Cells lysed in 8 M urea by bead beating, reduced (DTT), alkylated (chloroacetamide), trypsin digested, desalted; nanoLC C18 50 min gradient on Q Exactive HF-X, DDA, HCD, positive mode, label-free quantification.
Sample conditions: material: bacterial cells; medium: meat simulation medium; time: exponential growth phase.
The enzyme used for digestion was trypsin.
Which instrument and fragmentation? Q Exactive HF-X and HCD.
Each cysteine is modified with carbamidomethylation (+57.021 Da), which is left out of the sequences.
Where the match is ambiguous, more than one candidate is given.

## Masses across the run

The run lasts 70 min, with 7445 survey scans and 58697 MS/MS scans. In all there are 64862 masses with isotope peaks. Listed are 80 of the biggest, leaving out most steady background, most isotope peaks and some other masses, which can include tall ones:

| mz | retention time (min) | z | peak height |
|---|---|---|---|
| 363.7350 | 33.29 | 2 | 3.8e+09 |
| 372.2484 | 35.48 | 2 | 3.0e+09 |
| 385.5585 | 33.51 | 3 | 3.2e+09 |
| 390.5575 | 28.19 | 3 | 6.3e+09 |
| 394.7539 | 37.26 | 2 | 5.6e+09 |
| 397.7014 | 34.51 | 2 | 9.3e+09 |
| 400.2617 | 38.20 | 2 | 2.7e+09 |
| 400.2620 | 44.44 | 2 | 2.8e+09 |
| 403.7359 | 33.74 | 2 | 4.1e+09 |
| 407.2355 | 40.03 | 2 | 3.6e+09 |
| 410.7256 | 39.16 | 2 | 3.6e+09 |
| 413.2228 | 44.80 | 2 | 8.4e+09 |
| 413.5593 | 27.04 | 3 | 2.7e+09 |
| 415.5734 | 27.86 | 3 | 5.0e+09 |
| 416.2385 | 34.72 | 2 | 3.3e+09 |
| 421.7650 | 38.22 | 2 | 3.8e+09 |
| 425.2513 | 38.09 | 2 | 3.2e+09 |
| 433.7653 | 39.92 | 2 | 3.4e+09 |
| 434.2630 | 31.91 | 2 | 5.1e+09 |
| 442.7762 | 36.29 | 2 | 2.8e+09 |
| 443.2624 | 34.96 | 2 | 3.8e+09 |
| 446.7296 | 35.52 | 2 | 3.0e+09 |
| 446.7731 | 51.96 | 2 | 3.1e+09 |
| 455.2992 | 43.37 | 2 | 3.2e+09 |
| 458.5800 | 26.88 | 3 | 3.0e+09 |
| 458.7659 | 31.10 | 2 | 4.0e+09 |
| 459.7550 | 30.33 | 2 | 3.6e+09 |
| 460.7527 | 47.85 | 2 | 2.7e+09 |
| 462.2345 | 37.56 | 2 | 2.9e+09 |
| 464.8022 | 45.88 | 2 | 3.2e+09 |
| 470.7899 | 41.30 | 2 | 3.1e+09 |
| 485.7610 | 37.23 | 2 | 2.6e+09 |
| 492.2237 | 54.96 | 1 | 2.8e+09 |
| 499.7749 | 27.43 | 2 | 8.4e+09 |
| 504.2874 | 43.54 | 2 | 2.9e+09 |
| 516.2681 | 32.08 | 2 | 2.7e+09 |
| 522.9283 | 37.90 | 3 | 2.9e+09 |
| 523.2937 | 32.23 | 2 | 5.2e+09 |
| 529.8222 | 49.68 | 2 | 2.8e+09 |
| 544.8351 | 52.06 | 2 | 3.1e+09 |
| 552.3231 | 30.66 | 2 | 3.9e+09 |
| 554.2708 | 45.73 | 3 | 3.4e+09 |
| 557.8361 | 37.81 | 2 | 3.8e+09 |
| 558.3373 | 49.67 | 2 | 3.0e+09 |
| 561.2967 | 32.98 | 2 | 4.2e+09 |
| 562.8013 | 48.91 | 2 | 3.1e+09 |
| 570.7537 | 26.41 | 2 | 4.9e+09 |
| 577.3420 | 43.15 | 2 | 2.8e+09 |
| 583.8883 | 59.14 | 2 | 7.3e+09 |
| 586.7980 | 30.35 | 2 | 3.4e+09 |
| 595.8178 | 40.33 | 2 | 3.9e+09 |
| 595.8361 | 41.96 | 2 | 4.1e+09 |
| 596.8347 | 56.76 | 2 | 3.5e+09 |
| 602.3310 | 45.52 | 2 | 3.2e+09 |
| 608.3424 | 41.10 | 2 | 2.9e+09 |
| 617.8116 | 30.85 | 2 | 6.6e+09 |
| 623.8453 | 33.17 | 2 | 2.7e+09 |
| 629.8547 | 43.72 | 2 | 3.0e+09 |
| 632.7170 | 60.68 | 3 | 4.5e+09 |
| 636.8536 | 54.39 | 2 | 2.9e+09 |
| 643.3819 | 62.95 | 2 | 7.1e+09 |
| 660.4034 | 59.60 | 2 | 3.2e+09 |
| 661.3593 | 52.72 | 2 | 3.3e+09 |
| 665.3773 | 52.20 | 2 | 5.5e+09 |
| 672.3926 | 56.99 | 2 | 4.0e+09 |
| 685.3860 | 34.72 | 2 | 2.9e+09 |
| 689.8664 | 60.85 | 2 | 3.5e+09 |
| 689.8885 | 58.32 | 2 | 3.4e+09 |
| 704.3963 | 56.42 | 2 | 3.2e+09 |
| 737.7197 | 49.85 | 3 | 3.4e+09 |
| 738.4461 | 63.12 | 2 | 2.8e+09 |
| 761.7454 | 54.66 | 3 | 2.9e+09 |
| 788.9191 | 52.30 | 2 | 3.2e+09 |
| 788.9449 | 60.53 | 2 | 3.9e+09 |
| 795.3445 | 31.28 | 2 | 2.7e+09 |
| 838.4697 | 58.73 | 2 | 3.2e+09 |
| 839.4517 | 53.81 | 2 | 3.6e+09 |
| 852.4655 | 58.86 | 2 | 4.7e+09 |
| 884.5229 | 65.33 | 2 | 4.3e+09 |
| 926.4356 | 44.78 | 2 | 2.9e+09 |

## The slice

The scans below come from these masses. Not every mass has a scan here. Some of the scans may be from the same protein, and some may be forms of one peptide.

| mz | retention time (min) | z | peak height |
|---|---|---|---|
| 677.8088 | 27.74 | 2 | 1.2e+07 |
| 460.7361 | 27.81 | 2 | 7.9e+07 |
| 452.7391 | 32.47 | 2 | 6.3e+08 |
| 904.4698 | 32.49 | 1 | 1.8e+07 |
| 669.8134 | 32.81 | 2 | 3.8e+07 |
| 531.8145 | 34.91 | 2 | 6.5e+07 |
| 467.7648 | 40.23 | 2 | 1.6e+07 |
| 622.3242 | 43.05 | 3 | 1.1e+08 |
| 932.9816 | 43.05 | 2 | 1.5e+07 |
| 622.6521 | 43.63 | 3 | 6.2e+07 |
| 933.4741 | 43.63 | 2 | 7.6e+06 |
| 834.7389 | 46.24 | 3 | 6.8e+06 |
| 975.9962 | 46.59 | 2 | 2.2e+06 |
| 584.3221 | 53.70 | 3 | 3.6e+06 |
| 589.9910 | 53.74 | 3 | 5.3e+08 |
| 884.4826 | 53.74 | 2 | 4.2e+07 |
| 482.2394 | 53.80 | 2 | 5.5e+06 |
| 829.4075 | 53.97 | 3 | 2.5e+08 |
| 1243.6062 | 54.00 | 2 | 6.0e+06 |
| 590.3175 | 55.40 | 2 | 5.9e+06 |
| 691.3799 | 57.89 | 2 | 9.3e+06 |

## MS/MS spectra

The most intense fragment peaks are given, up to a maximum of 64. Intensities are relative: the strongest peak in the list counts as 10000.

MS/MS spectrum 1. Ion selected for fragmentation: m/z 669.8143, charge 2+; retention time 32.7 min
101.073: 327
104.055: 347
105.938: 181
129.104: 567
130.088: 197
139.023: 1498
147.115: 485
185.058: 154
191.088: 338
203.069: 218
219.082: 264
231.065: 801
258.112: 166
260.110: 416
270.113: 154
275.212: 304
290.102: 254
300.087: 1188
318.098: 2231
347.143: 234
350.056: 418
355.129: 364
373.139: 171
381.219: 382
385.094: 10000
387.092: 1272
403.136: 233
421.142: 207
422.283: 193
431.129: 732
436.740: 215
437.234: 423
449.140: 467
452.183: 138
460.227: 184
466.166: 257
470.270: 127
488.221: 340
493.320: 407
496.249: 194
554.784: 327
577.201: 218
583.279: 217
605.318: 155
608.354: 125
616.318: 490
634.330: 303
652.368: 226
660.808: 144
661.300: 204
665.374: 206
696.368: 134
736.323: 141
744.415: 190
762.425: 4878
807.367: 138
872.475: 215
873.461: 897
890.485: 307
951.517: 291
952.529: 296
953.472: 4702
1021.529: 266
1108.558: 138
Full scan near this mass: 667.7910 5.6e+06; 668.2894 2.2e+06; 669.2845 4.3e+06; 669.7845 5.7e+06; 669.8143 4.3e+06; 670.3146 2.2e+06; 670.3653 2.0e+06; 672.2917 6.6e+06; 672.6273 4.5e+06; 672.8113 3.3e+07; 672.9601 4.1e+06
Shortlist:
* DDSMQPGDAFKK (confidence 99%)
Fragment annotation: y1 147.115; y2 275.212; y3 422.283; y4 493.320; y5 608.354; y6 665.374; y7 762.425; y8 890.485; y9 1021.529; y10 1108.558; y10++ 554.784; b2 231.065; b3 318.098; b4 449.140; b5 577.201; y1-H2O 129.104; y1-NH3 130.088; y7-H2O 744.415; y8-H2O 872.475; y8-NH3 873.461; y8-H2O++ 436.740; y8-NH3++ 437.234; b3-H2O 300.087; b4-H2O 431.129; a2 203.069; a3 290.102; a4 421.142; precursor-H2O++ 660.808; precursor-NH3++ 661.300; int PGD 270.113; int SMQ 347.143; int PGDAF 488.221; int PGDAFK 616.318; imm(Q) 101.073; imm(M) 104.055

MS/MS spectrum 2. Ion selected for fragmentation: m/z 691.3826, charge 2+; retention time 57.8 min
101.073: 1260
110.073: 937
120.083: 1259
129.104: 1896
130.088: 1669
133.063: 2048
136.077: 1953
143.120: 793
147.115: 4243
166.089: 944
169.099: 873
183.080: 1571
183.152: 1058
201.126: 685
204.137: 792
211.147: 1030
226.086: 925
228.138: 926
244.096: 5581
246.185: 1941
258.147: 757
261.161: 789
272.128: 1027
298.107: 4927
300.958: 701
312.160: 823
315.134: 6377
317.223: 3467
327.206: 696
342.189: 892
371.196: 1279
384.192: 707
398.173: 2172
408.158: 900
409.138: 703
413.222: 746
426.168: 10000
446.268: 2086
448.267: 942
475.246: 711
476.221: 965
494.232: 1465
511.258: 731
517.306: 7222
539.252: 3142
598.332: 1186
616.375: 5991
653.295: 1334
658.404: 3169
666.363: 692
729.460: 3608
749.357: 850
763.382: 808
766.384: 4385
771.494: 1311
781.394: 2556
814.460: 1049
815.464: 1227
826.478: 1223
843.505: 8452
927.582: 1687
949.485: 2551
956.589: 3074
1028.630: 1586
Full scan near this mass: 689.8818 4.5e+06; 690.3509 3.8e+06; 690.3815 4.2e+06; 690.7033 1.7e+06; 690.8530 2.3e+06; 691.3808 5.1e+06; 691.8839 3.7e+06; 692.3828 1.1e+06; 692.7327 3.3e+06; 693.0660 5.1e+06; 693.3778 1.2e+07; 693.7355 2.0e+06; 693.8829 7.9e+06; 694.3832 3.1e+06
Shortlist:
* [Gln->pyro-Glu]-QADQLNLVAEAVK (confidence 99%)
Fragment annotation: y1 147.115; y2 246.185; y3 317.223; y4 446.268; y5 517.306; y6 616.375; y7 729.460; y8 843.505; y9 956.589; b2 183.080; b3 298.107; b4 426.168; b5 539.252; b6 653.295; b7 766.384; y1-H2O 129.104; y1-NH3 130.088; y8-NH3 826.478; b4-H2O 408.158; b4-NH3 409.138; b7-NH3 749.357; a4 398.173; a5 511.258; int LN 228.138; int DQ 244.096; int AEA 272.128; int ADQ 315.134; int NLV 327.206; int VAEA 371.196; imm(Q) 101.073

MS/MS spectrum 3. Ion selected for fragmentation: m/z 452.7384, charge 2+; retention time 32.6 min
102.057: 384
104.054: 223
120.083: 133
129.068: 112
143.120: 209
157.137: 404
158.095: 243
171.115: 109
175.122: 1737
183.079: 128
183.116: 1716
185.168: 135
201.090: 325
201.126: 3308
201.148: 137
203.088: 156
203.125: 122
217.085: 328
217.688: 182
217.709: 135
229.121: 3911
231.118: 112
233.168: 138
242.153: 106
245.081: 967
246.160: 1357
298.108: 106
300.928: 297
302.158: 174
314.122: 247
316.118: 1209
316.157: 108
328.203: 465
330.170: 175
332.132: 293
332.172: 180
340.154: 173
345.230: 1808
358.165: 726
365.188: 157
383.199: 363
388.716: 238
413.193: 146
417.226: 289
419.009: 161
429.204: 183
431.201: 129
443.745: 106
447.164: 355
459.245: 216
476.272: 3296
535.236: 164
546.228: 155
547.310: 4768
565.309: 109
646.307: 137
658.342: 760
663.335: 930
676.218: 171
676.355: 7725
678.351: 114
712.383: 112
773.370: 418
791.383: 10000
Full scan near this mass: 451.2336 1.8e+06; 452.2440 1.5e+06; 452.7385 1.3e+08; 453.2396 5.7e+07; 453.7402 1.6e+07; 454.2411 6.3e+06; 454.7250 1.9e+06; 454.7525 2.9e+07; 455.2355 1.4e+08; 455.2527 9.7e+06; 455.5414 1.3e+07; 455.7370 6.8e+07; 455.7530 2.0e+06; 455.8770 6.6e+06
Shortlist:
* IDEAMVAR (confidence 99%)
Fragment annotation: y1 175.122; y2 246.160; y3 345.230; y4 476.272; y5 547.310; y6 676.355; y7 791.383; b2 229.121; b3 358.165; b4 429.204; y1-NH3 158.095; y3-NH3 328.203; y4-NH3 459.245; y6-H2O 658.342; y7-H2O 773.370; b3-H2O 340.154; a2 201.126; a3 330.170; int VA-CO 143.120; int VA 171.115; int EA-H2O 183.079; int EA 201.090; int AM 203.088; int MV-CO 203.125; int DE-CO 217.085; int MV 231.118; int DE 245.081; int DEA-H2O 298.108; int AMV 302.158; int EAM-H2O 314.122; int DEA 316.118; int EAM 332.132; int EAMV 431.201; int DEAM 447.164; imm(E) 102.057; imm(M) 104.054

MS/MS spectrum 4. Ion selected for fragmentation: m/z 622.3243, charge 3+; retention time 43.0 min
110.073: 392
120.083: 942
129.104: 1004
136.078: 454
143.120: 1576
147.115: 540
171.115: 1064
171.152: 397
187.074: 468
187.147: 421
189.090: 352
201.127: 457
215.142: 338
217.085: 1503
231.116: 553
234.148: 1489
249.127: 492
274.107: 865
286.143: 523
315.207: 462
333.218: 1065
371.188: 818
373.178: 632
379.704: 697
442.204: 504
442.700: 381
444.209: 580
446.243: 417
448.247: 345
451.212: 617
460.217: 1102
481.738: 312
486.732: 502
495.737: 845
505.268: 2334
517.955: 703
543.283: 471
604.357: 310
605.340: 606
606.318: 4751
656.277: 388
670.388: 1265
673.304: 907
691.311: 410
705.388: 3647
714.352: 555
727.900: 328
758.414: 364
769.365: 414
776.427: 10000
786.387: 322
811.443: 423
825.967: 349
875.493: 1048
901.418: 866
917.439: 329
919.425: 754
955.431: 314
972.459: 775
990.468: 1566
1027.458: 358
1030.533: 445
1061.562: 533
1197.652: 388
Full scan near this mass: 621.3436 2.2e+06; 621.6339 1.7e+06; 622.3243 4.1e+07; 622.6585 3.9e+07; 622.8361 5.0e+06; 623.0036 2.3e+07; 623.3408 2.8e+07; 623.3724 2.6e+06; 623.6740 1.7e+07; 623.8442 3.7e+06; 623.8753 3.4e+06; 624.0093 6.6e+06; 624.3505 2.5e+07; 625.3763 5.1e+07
Shortlist:
* EFKDNGIDAVAVTGDVSK (confidence 99%)
Fragment annotation: y1 147.115; y2 234.148; y3 333.218; y4 448.247; y5 505.268; y6 606.318; y7 705.388; y8 776.427; y9 875.493; y11 1061.562; b6 691.311; b8 919.425; b8++ 460.217; b9 990.468; b9++ 495.737; y1-H2O 129.104; y3-H2O 315.207; y8-H2O 758.414; b6-H2O 673.304; b7-H2O 786.387; b8-H2O 901.418; b8-H2O++ 451.212; b9-H2O 972.459; b9-H2O++ 486.732; a2 249.127; int GI-CO 143.120; int GI 171.115; int DA 187.074; int VT 201.127; int TGD 274.107; int GID 286.143; int VTGD 373.178; imm(F) 120.083

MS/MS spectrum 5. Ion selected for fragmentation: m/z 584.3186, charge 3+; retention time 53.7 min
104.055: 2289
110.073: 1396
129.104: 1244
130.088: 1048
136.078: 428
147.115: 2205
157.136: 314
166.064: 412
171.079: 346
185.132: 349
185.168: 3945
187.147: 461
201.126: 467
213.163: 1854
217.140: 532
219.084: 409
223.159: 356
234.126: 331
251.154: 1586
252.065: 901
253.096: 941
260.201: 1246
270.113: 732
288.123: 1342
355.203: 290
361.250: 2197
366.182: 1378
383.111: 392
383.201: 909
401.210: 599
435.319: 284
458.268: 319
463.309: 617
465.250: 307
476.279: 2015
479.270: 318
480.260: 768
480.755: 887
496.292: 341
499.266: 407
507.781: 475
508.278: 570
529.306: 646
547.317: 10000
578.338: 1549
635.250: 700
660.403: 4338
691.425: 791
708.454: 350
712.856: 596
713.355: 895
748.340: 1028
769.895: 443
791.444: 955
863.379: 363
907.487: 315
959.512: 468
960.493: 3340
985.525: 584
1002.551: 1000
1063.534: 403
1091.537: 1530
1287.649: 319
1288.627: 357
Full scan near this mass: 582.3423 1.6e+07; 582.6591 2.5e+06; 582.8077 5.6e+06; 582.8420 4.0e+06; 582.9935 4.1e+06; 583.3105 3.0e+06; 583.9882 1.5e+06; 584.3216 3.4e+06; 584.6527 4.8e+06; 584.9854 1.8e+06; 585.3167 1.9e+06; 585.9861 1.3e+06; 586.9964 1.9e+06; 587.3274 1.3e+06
Shortlist:
* LVLHDIN[Ammonia-loss]GDMLADTLK (confidence 70%)
* something else (confidence 30%)
Fragment annotation: y1 147.115; y2 260.201; y3 361.250; y4 476.279; y5 547.317; y6 660.403; y7 791.444; y12 1288.627; y13++ 713.355; y14++ 769.895; b2 213.163; b4 463.309; b5 578.338; b6 691.425; b9 960.493; b9++ 480.755; b10 1091.537; y1-H2O 129.104; y1-NH3 130.088; y4-H2O 458.268; y5-H2O 529.306; a2 185.168; a10 1063.534; int LA-CO 157.136; int LA 185.132; int LH-CO 223.159; int LH 251.154; int HD 253.096; int ADT-H2O 270.113; int ADT 288.123; int LHD 366.182; int LADT 401.210; int VLHD 465.250; int LHDI 479.270; imm(M) 104.055; imm(H) 110.073

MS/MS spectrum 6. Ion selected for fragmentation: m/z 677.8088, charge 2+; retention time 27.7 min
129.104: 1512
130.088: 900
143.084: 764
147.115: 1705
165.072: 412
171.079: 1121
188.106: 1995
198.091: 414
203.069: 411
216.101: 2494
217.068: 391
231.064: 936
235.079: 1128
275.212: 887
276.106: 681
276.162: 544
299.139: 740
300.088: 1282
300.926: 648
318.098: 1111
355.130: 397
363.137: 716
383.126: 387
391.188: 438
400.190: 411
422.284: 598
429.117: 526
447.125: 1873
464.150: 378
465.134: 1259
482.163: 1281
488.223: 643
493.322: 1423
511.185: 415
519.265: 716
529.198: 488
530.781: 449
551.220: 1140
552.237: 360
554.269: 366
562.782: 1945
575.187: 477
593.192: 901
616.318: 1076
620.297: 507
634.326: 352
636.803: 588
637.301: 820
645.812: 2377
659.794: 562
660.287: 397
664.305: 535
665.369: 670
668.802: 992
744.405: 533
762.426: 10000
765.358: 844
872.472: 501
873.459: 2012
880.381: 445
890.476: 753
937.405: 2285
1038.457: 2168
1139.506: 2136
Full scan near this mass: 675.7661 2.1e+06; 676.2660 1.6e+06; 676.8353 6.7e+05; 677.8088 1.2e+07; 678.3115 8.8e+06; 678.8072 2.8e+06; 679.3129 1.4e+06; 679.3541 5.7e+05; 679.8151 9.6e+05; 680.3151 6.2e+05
Relative to scan 1, this peptide measures about 15.99 Da heavier. Shared peaks include scan 1's b2, b3, y1, y2, y3, y4, y6 and y7. Shifted by that mass, divided by the ion's charge: that scan's b4 to 465.134, b5 to 593.192, y10++ to 562.782.
Shortlist:
* DDSM[Oxidation]QPGDAFKK (confidence 99%)
Fragment annotation: y1 147.115; y2 275.212; y3 422.284; y4 493.322; y6 665.369; y7 762.426; y9++ 519.265; y10++ 562.782; y11++ 620.297; b2 231.064; b3 318.098; b4 465.134; b5 593.192; y1-H2O 129.104; y1-NH3 130.088; y8-H2O 872.472; y8-NH3 873.459; y10-CH4SO++ 530.781; y10-NH3++ 554.269; b3-H2O 300.088; b4-H2O 447.125; b5-CH4SO 529.198; b5-H2O 575.187; a2 203.069; precursor-CH4SO++ 645.812; precursor-H2O++ 668.802; int SM[Oxidation]-H2O 217.068; int SM[Oxidation] 235.079; int M[Oxidation]Q 276.106; int SM[Oxidation]Q 363.137; int PGDAF 488.223; int PGDAFK 616.318

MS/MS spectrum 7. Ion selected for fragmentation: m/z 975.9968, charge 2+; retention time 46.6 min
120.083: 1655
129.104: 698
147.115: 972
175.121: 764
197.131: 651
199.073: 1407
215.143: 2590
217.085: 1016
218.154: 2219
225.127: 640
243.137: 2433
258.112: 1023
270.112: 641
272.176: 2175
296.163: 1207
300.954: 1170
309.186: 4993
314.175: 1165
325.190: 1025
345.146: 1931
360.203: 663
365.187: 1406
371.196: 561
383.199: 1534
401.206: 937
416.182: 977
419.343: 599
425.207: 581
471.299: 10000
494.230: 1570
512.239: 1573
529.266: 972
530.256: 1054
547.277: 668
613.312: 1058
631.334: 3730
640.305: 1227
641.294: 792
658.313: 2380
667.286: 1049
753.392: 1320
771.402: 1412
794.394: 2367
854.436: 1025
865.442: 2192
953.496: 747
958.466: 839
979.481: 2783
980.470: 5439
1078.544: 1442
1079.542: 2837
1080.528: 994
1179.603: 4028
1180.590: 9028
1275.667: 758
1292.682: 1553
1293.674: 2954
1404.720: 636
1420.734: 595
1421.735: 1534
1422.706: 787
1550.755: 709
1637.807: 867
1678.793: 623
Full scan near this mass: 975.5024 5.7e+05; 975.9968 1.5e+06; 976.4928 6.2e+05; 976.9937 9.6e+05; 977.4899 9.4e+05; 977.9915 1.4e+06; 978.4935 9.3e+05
Shortlist:
* ELASEQITVN[Deamidated]AYCPGVAK (confidence 98%)
Fragment annotation: y1 147.115; y2 218.154; y5 471.299; y6 631.334; y7 794.394; y8 865.442; y9 980.470; y10 1079.542; y11 1180.590; y12 1293.674; y13 1421.735; y14 1550.755; y15 1637.807; b2 243.137; b3 314.175; b4 401.206; b5 530.256; b6 658.313; b7 771.402; y1-H2O 129.104; y12-H2O 1275.667; y13-NH3 1404.720; b2-H2O 225.127; b3-H2O 296.163; b4-H2O 383.199; b5-H2O 512.239; b6-H2O 640.305; b6-NH3 641.294; b7-H2O 753.392; b8-H2O 854.436; b9-H2O 953.496; a2 215.143; int SE-H2O 199.073; int SE 217.085; int EQ 258.112; int PGVA 325.190; int SEQ 345.146; int EQI 371.196; int ASEQ 416.182

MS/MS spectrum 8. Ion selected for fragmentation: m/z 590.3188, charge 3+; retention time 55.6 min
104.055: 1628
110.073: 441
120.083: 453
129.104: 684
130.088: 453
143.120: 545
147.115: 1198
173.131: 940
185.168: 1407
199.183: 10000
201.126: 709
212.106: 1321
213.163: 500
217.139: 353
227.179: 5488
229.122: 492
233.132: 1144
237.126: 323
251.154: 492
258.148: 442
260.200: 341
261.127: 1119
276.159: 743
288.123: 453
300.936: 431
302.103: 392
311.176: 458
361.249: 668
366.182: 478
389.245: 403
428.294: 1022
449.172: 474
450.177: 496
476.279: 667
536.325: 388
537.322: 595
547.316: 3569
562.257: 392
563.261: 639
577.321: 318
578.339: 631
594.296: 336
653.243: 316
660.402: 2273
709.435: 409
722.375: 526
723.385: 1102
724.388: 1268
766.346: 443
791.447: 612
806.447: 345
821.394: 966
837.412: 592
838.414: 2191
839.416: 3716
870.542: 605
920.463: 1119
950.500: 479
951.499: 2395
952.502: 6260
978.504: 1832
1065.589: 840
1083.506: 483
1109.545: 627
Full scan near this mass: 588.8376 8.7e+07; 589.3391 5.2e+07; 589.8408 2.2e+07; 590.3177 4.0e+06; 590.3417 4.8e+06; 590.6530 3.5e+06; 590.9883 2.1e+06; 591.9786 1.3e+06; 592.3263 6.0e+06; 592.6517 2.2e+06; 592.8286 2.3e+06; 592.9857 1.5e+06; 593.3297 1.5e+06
Shortlist:
* LVLHDIN[Deamidated]GDMLADTLK (confidence 98%)
Fragment annotation: y1 147.115; y2 260.200; y3 361.249; y4 476.279; y5 547.316; y6 660.402; y7 791.447; b2 213.163; b5 578.339; b7 806.447; b9 978.504; b10 1109.545; y1-H2O 129.104; y1-NH3 130.088; a2 185.168; int ADT 288.123; int LHD 366.182; imm(M) 104.055; imm(H) 110.073

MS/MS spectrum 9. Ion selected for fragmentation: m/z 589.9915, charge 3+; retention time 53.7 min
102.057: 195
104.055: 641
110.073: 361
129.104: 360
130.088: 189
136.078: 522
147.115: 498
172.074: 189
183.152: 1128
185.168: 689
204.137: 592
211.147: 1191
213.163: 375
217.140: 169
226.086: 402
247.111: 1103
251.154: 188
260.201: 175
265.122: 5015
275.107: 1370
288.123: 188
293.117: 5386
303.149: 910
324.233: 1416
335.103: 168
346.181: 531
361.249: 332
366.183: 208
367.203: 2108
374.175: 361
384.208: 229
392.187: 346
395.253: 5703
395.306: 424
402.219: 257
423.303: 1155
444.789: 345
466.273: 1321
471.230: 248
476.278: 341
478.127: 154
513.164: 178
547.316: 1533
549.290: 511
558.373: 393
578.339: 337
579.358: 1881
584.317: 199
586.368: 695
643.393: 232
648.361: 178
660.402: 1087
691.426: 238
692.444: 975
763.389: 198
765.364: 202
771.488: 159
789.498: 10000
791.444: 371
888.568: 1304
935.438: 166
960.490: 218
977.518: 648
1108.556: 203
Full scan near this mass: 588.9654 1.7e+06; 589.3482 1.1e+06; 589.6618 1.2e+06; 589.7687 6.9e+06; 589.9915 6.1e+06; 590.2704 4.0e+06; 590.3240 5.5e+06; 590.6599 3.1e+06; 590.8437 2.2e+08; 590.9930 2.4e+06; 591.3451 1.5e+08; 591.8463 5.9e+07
Compared with scan 8, the neutral mass is about 0.98 Da lighter. Shared peaks include scan 8's b5, y1, y2, y3, y4, y5, y6 and y7. Moved by the same mass: that scan's b9 to 977.518, b10 to 1108.556.
Shortlist:
* LVLHDINGDMLADTLK (confidence 90%)
Fragment annotation: y1 147.115; y2 260.201; y3 361.249; y4 476.278; y5 547.316; y6 660.402; y7 791.444; b2 213.163; b5 578.339; b6 691.426; b9 977.518; b10 1108.556; y1-H2O 129.104; y1-NH3 130.088; b9-NH3 960.490; a2 185.168; precursor-NH3+++ 584.317; imm(M) 104.055; imm(H) 110.073
Apparently also in the isolation window: EYVPLLVYGK [z=2] - y2 204.137; b2 293.117; y3 367.203; b3 392.187; y4 466.273; y5 579.358; y6 692.444; y7 789.498; y8 888.568

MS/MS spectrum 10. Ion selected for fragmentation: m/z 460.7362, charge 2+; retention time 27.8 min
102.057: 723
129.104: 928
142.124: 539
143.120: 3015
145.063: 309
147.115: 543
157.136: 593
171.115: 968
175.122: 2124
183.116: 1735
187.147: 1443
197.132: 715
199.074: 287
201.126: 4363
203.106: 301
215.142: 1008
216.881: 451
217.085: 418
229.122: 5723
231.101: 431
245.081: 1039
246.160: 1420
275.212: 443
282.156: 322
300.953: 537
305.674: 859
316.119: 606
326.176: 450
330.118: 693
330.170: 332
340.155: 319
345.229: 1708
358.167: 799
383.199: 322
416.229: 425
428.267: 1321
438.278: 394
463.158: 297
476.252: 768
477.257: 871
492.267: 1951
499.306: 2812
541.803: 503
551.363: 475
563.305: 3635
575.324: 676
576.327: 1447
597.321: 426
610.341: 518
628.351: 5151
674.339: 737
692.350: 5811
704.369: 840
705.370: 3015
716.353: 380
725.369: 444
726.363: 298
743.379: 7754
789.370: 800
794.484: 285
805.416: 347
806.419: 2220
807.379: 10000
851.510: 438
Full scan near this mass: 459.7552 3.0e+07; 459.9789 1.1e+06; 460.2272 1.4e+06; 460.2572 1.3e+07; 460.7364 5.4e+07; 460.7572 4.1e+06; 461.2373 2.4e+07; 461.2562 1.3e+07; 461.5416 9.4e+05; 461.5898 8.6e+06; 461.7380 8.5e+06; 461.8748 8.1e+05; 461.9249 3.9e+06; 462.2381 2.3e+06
Relative to scan 3, the neutral mass is about 16.00 Da heavier. Shared peaks include scan 3's b2, b3, y1, y2 and y3. Shifted by that mass: scan 3's y4 to 492.267, y5 to 563.305, y6 to 692.350, y7 to 807.379.
Shortlist:
* IDEAM[Oxidation]VAR (confidence 99%)
Fragment annotation: y1 175.122; y2 246.160; y3 345.229; y4 492.267; y5 563.305; y5++ 282.156; y6 692.350; y7 807.379; b2 229.122; b3 358.167; y4-CH4SO 428.267; y5-CH4SO 499.306; y6-CH4SO 628.351; y6-H2O 674.339; y7-CH4SO 743.379; y7-H2O 789.370; b3-H2O 340.155; a2 201.126; a3 330.170; int DE-CO 217.085; int DE 245.081; int DEA 316.119; int DEAM[Oxidation] 463.158; imm(E) 102.057
Apparently also in the isolation window: AVESGSGSGVIYKK [z=3] - y1 147.115; b2 171.115; y2 275.212; y3 438.278; y4 551.363; y7 794.484; y8 851.510

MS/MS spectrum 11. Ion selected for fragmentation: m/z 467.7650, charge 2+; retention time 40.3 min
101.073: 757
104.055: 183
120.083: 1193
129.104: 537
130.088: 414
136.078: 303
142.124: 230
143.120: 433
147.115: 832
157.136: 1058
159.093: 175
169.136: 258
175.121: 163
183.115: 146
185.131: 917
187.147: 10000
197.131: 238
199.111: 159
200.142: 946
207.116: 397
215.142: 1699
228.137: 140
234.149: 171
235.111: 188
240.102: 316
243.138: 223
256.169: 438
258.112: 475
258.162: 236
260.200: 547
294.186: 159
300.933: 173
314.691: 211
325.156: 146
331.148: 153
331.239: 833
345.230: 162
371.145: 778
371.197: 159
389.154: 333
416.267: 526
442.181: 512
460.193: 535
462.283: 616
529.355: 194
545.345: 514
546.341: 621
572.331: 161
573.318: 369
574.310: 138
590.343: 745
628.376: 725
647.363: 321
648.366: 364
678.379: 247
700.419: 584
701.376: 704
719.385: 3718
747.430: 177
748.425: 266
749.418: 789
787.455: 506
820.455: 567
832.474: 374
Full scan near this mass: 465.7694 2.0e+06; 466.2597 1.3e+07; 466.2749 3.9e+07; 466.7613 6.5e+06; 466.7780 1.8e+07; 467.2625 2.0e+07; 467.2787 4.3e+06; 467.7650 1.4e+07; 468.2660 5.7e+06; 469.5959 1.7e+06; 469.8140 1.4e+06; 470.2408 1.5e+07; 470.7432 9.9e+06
Shortlist:
* FSGNIALGR (confidence 90%)
Fragment annotation: y1 175.121; y3 345.230; y4 416.267; y5 529.355; y7 700.419; y8 787.455; b2 235.111; b4-NH3 389.154; a2 207.116; imm(F) 120.083
Apparently also in the isolation window: TLEQMALK [z=2] - y1 147.115; b2 215.142; y2 260.200; y3 331.239; y4 462.283; y5 590.343; y6 719.385; y7 832.474

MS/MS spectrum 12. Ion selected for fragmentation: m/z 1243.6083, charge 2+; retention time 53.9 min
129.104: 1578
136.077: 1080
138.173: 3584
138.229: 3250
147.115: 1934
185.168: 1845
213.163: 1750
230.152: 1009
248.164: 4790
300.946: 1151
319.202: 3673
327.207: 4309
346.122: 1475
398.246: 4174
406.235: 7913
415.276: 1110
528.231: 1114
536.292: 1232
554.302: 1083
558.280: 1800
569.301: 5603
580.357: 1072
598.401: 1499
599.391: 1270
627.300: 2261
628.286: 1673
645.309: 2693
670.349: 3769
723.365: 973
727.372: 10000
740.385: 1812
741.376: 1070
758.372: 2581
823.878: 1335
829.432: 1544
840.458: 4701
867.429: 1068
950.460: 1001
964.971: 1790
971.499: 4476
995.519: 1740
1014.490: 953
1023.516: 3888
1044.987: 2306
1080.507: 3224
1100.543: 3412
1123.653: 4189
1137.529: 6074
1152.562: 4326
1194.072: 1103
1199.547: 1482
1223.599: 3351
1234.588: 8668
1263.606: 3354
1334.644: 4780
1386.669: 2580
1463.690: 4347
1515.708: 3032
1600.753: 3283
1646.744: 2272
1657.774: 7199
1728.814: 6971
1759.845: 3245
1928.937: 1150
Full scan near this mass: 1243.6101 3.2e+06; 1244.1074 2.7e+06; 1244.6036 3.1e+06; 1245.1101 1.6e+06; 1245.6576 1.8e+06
Shortlist:
* VINACSIAGHEAYEMLGTYSATK (confidence 99%)
Fragment annotation: y1 147.115; y2 248.164; y3 319.202; y4 406.235; y5 569.301; y6 670.349; y7 727.372; y8 840.458; y9 971.499; y10 1100.543; y11 1263.606; y12 1334.644; y13 1463.690; y14 1600.753; y15 1657.774; y16 1728.814; y18 1928.937; y18++ 964.971; y19++ 1044.987; y20++ 1080.507; y21++ 1137.529; y22++ 1194.072; b2 213.163; b3 327.207; b4 398.246; b5 558.280; b6 645.309; b8 829.432; b10 1023.516; b11 1152.562; b12 1223.599; b13 1386.669; b14 1515.708; b15 1646.744; b15++ 823.878; b16 1759.845; y1-H2O 129.104; y2-H2O 230.152; b6-H2O 627.300; b6-NH3 628.286; b7-H2O 740.385; b7-NH3 741.376; b18-H2O++ 950.460; a2 185.168; a10 995.519; precursor-H2O++ 1234.588; int NAC 346.122; imm(Y) 136.077

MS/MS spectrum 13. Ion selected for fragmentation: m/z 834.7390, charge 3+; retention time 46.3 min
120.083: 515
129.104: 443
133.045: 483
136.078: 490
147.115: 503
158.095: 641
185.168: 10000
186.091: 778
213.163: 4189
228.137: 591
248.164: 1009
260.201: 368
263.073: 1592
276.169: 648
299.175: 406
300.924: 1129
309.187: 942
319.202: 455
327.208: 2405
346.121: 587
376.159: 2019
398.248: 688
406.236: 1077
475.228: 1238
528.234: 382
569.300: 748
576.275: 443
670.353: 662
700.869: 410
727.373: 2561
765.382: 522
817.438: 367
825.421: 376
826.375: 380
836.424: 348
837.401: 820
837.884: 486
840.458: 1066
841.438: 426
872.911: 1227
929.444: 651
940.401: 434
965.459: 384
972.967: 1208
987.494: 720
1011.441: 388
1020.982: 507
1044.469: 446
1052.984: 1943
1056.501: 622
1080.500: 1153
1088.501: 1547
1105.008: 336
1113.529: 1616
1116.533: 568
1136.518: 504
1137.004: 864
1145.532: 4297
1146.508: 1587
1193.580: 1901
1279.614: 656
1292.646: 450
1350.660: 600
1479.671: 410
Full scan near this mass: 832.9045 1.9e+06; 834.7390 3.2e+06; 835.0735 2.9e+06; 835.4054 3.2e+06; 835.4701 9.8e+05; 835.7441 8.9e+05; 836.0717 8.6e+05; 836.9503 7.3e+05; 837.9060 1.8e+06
Compared with scan 12, the neutral mass is about 15.99 Da heavier. Recurring here: that scan's y1, y2, y3, y4, y5, y6, y7 and y8. Shifted by that mass, divided by the ion's charge: that scan's y9 to 987.494, y10 to 1116.533, y11 to 1279.614, y18++ to 972.967, y19++ to 1052.984.
Shortlist:
* VINACSIAGHEAYEM[Oxidation]LGTYSATK (confidence 99%)
Fragment annotation: y1 147.115; y2 248.164; y3 319.202; y4 406.236; y5 569.300; y6 670.353; y7 727.373; y8 840.458; y9 987.494; y10 1116.533; y11 1279.614; y16++ 872.911; y17++ 929.444; y18++ 972.967; y19++ 1052.984; y20++ 1088.501; y21++ 1145.532; b2 213.163; b3 327.208; b4 398.248; y1-H2O 129.104; y19-CH4SO++ 1020.982; y19-NH3++ 1044.469; y20-CH4SO++ 1056.501; y21-CH4SO++ 1113.529; y21-H2O++ 1136.518; y21-NH3++ 1137.004; a2 185.168; int NA-CO 158.095; int NA 186.091; int IN 228.137; int INA 299.175; int NAC 346.121; imm(C(cam)) 133.045; imm(Y) 136.078

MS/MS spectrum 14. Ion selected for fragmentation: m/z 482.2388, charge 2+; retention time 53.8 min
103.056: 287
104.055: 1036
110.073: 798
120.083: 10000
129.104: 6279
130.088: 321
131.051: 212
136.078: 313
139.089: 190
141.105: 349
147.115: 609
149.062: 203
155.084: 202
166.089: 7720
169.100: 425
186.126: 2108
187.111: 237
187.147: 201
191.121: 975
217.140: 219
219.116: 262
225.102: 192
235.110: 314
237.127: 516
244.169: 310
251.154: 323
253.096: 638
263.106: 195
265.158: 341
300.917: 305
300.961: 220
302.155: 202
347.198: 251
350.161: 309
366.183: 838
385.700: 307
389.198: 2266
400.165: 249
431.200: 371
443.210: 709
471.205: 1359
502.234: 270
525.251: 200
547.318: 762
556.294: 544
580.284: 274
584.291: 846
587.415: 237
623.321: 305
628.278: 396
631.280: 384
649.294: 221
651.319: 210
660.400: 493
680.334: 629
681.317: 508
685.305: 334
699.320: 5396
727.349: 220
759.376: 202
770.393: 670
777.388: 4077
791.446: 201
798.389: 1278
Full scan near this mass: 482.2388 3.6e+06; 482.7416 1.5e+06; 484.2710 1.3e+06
Shortlist:
* AFDHIDVF (confidence 95%)
Fragment annotation: y1 166.089; y2 265.158; b2 219.116; b4 471.205; b5 584.291; b6 699.320; b6++ 350.161; b7 798.389; y6-H2O 727.349; a2 191.121; a4 443.210; a5 556.294; a7 770.393; int DH-CO 225.102; int FD-CO 235.110; int HI 251.154; int DH 253.096; int FD 263.106; int DHI 366.183; int FDH 400.165; imm(H) 110.073; imm(F) 120.083

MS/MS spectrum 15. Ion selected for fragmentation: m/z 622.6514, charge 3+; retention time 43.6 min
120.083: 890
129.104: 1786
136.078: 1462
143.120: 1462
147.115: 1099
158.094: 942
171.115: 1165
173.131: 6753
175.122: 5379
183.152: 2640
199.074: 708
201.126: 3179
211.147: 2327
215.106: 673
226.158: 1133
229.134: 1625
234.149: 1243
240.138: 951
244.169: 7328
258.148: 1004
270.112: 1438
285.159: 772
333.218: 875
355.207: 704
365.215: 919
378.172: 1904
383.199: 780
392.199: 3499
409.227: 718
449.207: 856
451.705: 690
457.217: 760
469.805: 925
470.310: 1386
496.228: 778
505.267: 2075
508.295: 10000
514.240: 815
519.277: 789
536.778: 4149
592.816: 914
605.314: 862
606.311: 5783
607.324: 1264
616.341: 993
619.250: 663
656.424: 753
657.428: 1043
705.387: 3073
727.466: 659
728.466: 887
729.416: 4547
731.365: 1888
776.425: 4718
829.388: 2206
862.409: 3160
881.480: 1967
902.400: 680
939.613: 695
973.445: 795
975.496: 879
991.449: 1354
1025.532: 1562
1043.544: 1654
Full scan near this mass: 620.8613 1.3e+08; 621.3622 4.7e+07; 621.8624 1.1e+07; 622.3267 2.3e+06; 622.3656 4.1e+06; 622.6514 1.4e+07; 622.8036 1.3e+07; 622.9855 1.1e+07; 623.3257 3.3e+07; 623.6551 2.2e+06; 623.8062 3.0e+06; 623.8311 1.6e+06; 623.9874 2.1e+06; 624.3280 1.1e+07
Against scan 4, the neutral mass is about 0.98 Da heavier. Recurring here: that scan's y1, y2, y3, y5, y6, y7 and y8. Shifted by that mass, divided by the ion's charge: scan 4's b9 to 991.449, b9++ to 496.228.
Shortlist:
* EFKDN[Deamidated]GIDAVAVTGDVSK (confidence 90%)
Fragment annotation: y1 147.115; y2 234.149; y3 333.218; y5 505.267; y6 606.311; y7 705.387; y8 776.425; y13++ 616.341; y15++ 731.365; b9 991.449; b9++ 496.228; y1-H2O 129.104; y11-H2O 1043.544; b8-H2O 902.400; b8-H2O++ 451.705; b9-H2O 973.445; int VTG-H2O 240.138; int VTG 258.148; imm(F) 120.083

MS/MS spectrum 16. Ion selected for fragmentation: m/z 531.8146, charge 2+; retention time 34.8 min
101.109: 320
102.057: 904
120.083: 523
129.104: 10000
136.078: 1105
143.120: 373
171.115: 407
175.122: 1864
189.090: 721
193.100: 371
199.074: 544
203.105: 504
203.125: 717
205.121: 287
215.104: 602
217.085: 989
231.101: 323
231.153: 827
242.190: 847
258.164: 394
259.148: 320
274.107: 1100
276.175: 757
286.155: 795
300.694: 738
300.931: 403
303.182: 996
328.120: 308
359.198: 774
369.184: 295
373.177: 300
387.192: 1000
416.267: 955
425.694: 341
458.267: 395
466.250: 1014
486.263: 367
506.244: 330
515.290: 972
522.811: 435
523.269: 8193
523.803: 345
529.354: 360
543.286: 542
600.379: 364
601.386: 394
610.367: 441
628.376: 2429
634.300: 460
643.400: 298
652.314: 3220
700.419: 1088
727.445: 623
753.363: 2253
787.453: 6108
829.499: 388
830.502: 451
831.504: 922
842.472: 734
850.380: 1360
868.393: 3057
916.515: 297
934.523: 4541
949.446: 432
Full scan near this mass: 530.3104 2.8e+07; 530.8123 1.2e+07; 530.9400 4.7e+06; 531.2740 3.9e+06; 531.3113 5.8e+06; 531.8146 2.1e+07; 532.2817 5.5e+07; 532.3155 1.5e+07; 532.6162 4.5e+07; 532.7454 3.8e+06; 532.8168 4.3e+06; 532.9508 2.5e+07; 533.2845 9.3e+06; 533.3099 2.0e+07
Relative to scan 11, the neutral mass is about 128.10 Da heavier. Recurring here: scan 11's y1, y4, y5, y7 and y8.
Shortlist:
* KFSGNIALGR (confidence 95%)
Fragment annotation: y1 175.122; y4 416.267; y5 529.354; y6 643.400; y7 700.419; y8 787.453; y9 934.523; b2 276.175; y9-H2O 916.515; b2-H2O 258.164; b2-NH3 259.148; a1 101.109; precursor-H2O++ 522.811; imm(F) 120.083
Apparently also in the isolation window: LKSEGLVDTEGYQR [z=3] - b2 242.190; y2 303.182; b4 458.267; y3 466.250; b5 515.290; y4 523.269; b6 628.376; y5 652.314; b7 727.445; y6 753.363; b8 842.472; y7 868.393

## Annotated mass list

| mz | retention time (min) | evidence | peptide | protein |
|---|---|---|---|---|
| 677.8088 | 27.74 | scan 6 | DDSM[Oxidation]QPGDAFKK | butA |
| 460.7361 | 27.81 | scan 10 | IDEAM[Oxidation]VAR | butA |
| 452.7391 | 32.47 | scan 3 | IDEAMVAR | butA |
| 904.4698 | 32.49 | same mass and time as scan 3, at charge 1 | IDEAMVAR | butA |
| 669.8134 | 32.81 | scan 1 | DDSMQPGDAFKK | butA |
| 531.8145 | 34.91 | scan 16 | KFSGNIALGR | butA |
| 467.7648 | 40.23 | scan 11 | FSGNIALGR | butA |
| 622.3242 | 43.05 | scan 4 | EFKDNGIDAVAVTGDVSK | butA |
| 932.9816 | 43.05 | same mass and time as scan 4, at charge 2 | EFKDNGIDAVAVTGDVSK | butA |
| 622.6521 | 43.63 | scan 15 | EFKDN[Deamidated]GIDAVAVTGDVSK | butA |
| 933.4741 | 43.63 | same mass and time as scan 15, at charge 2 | EFKDN[Deamidated]GIDAVAVTGDVSK | butA |
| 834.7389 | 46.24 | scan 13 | VINACSIAGHEAYEM[Oxidation]LGTYSATK | butA |
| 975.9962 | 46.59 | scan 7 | ELASEQITVN[Deamidated]AYCPGVAK | butA |
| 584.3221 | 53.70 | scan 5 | LVLHDIN[Ammonia-loss]GDMLADTLK (uncertain) | butA, if the peptide is right |
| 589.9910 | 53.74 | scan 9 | LVLHDINGDMLADTLK | butA |
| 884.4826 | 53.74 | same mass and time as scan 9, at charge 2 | LVLHDINGDMLADTLK | butA |
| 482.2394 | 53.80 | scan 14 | AFDHIDVF | butA |
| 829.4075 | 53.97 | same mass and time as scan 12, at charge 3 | VINACSIAGHEAYEMLGTYSATK | butA |
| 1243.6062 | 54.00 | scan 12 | VINACSIAGHEAYEMLGTYSATK | butA |
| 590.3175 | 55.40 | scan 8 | LVLHDIN[Deamidated]GDMLADTLK | butA |
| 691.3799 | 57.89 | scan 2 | [Gln->pyro-Glu]-QADQLNLVAEAVK | butA |

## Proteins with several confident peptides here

- Scans 1, 2, 3, 4, 6, 7, 8, 9, 10, 11, 12, 13, 14, 15 and 16: 10 peptides of diacetyl reductase [(S)-acetoin forming] (butA, A0A2X0Q8Y0). These scans cover residues 29-83, 134-156, 169-186 and 193-221 of its 257 residues. Scan 5 may belong here too.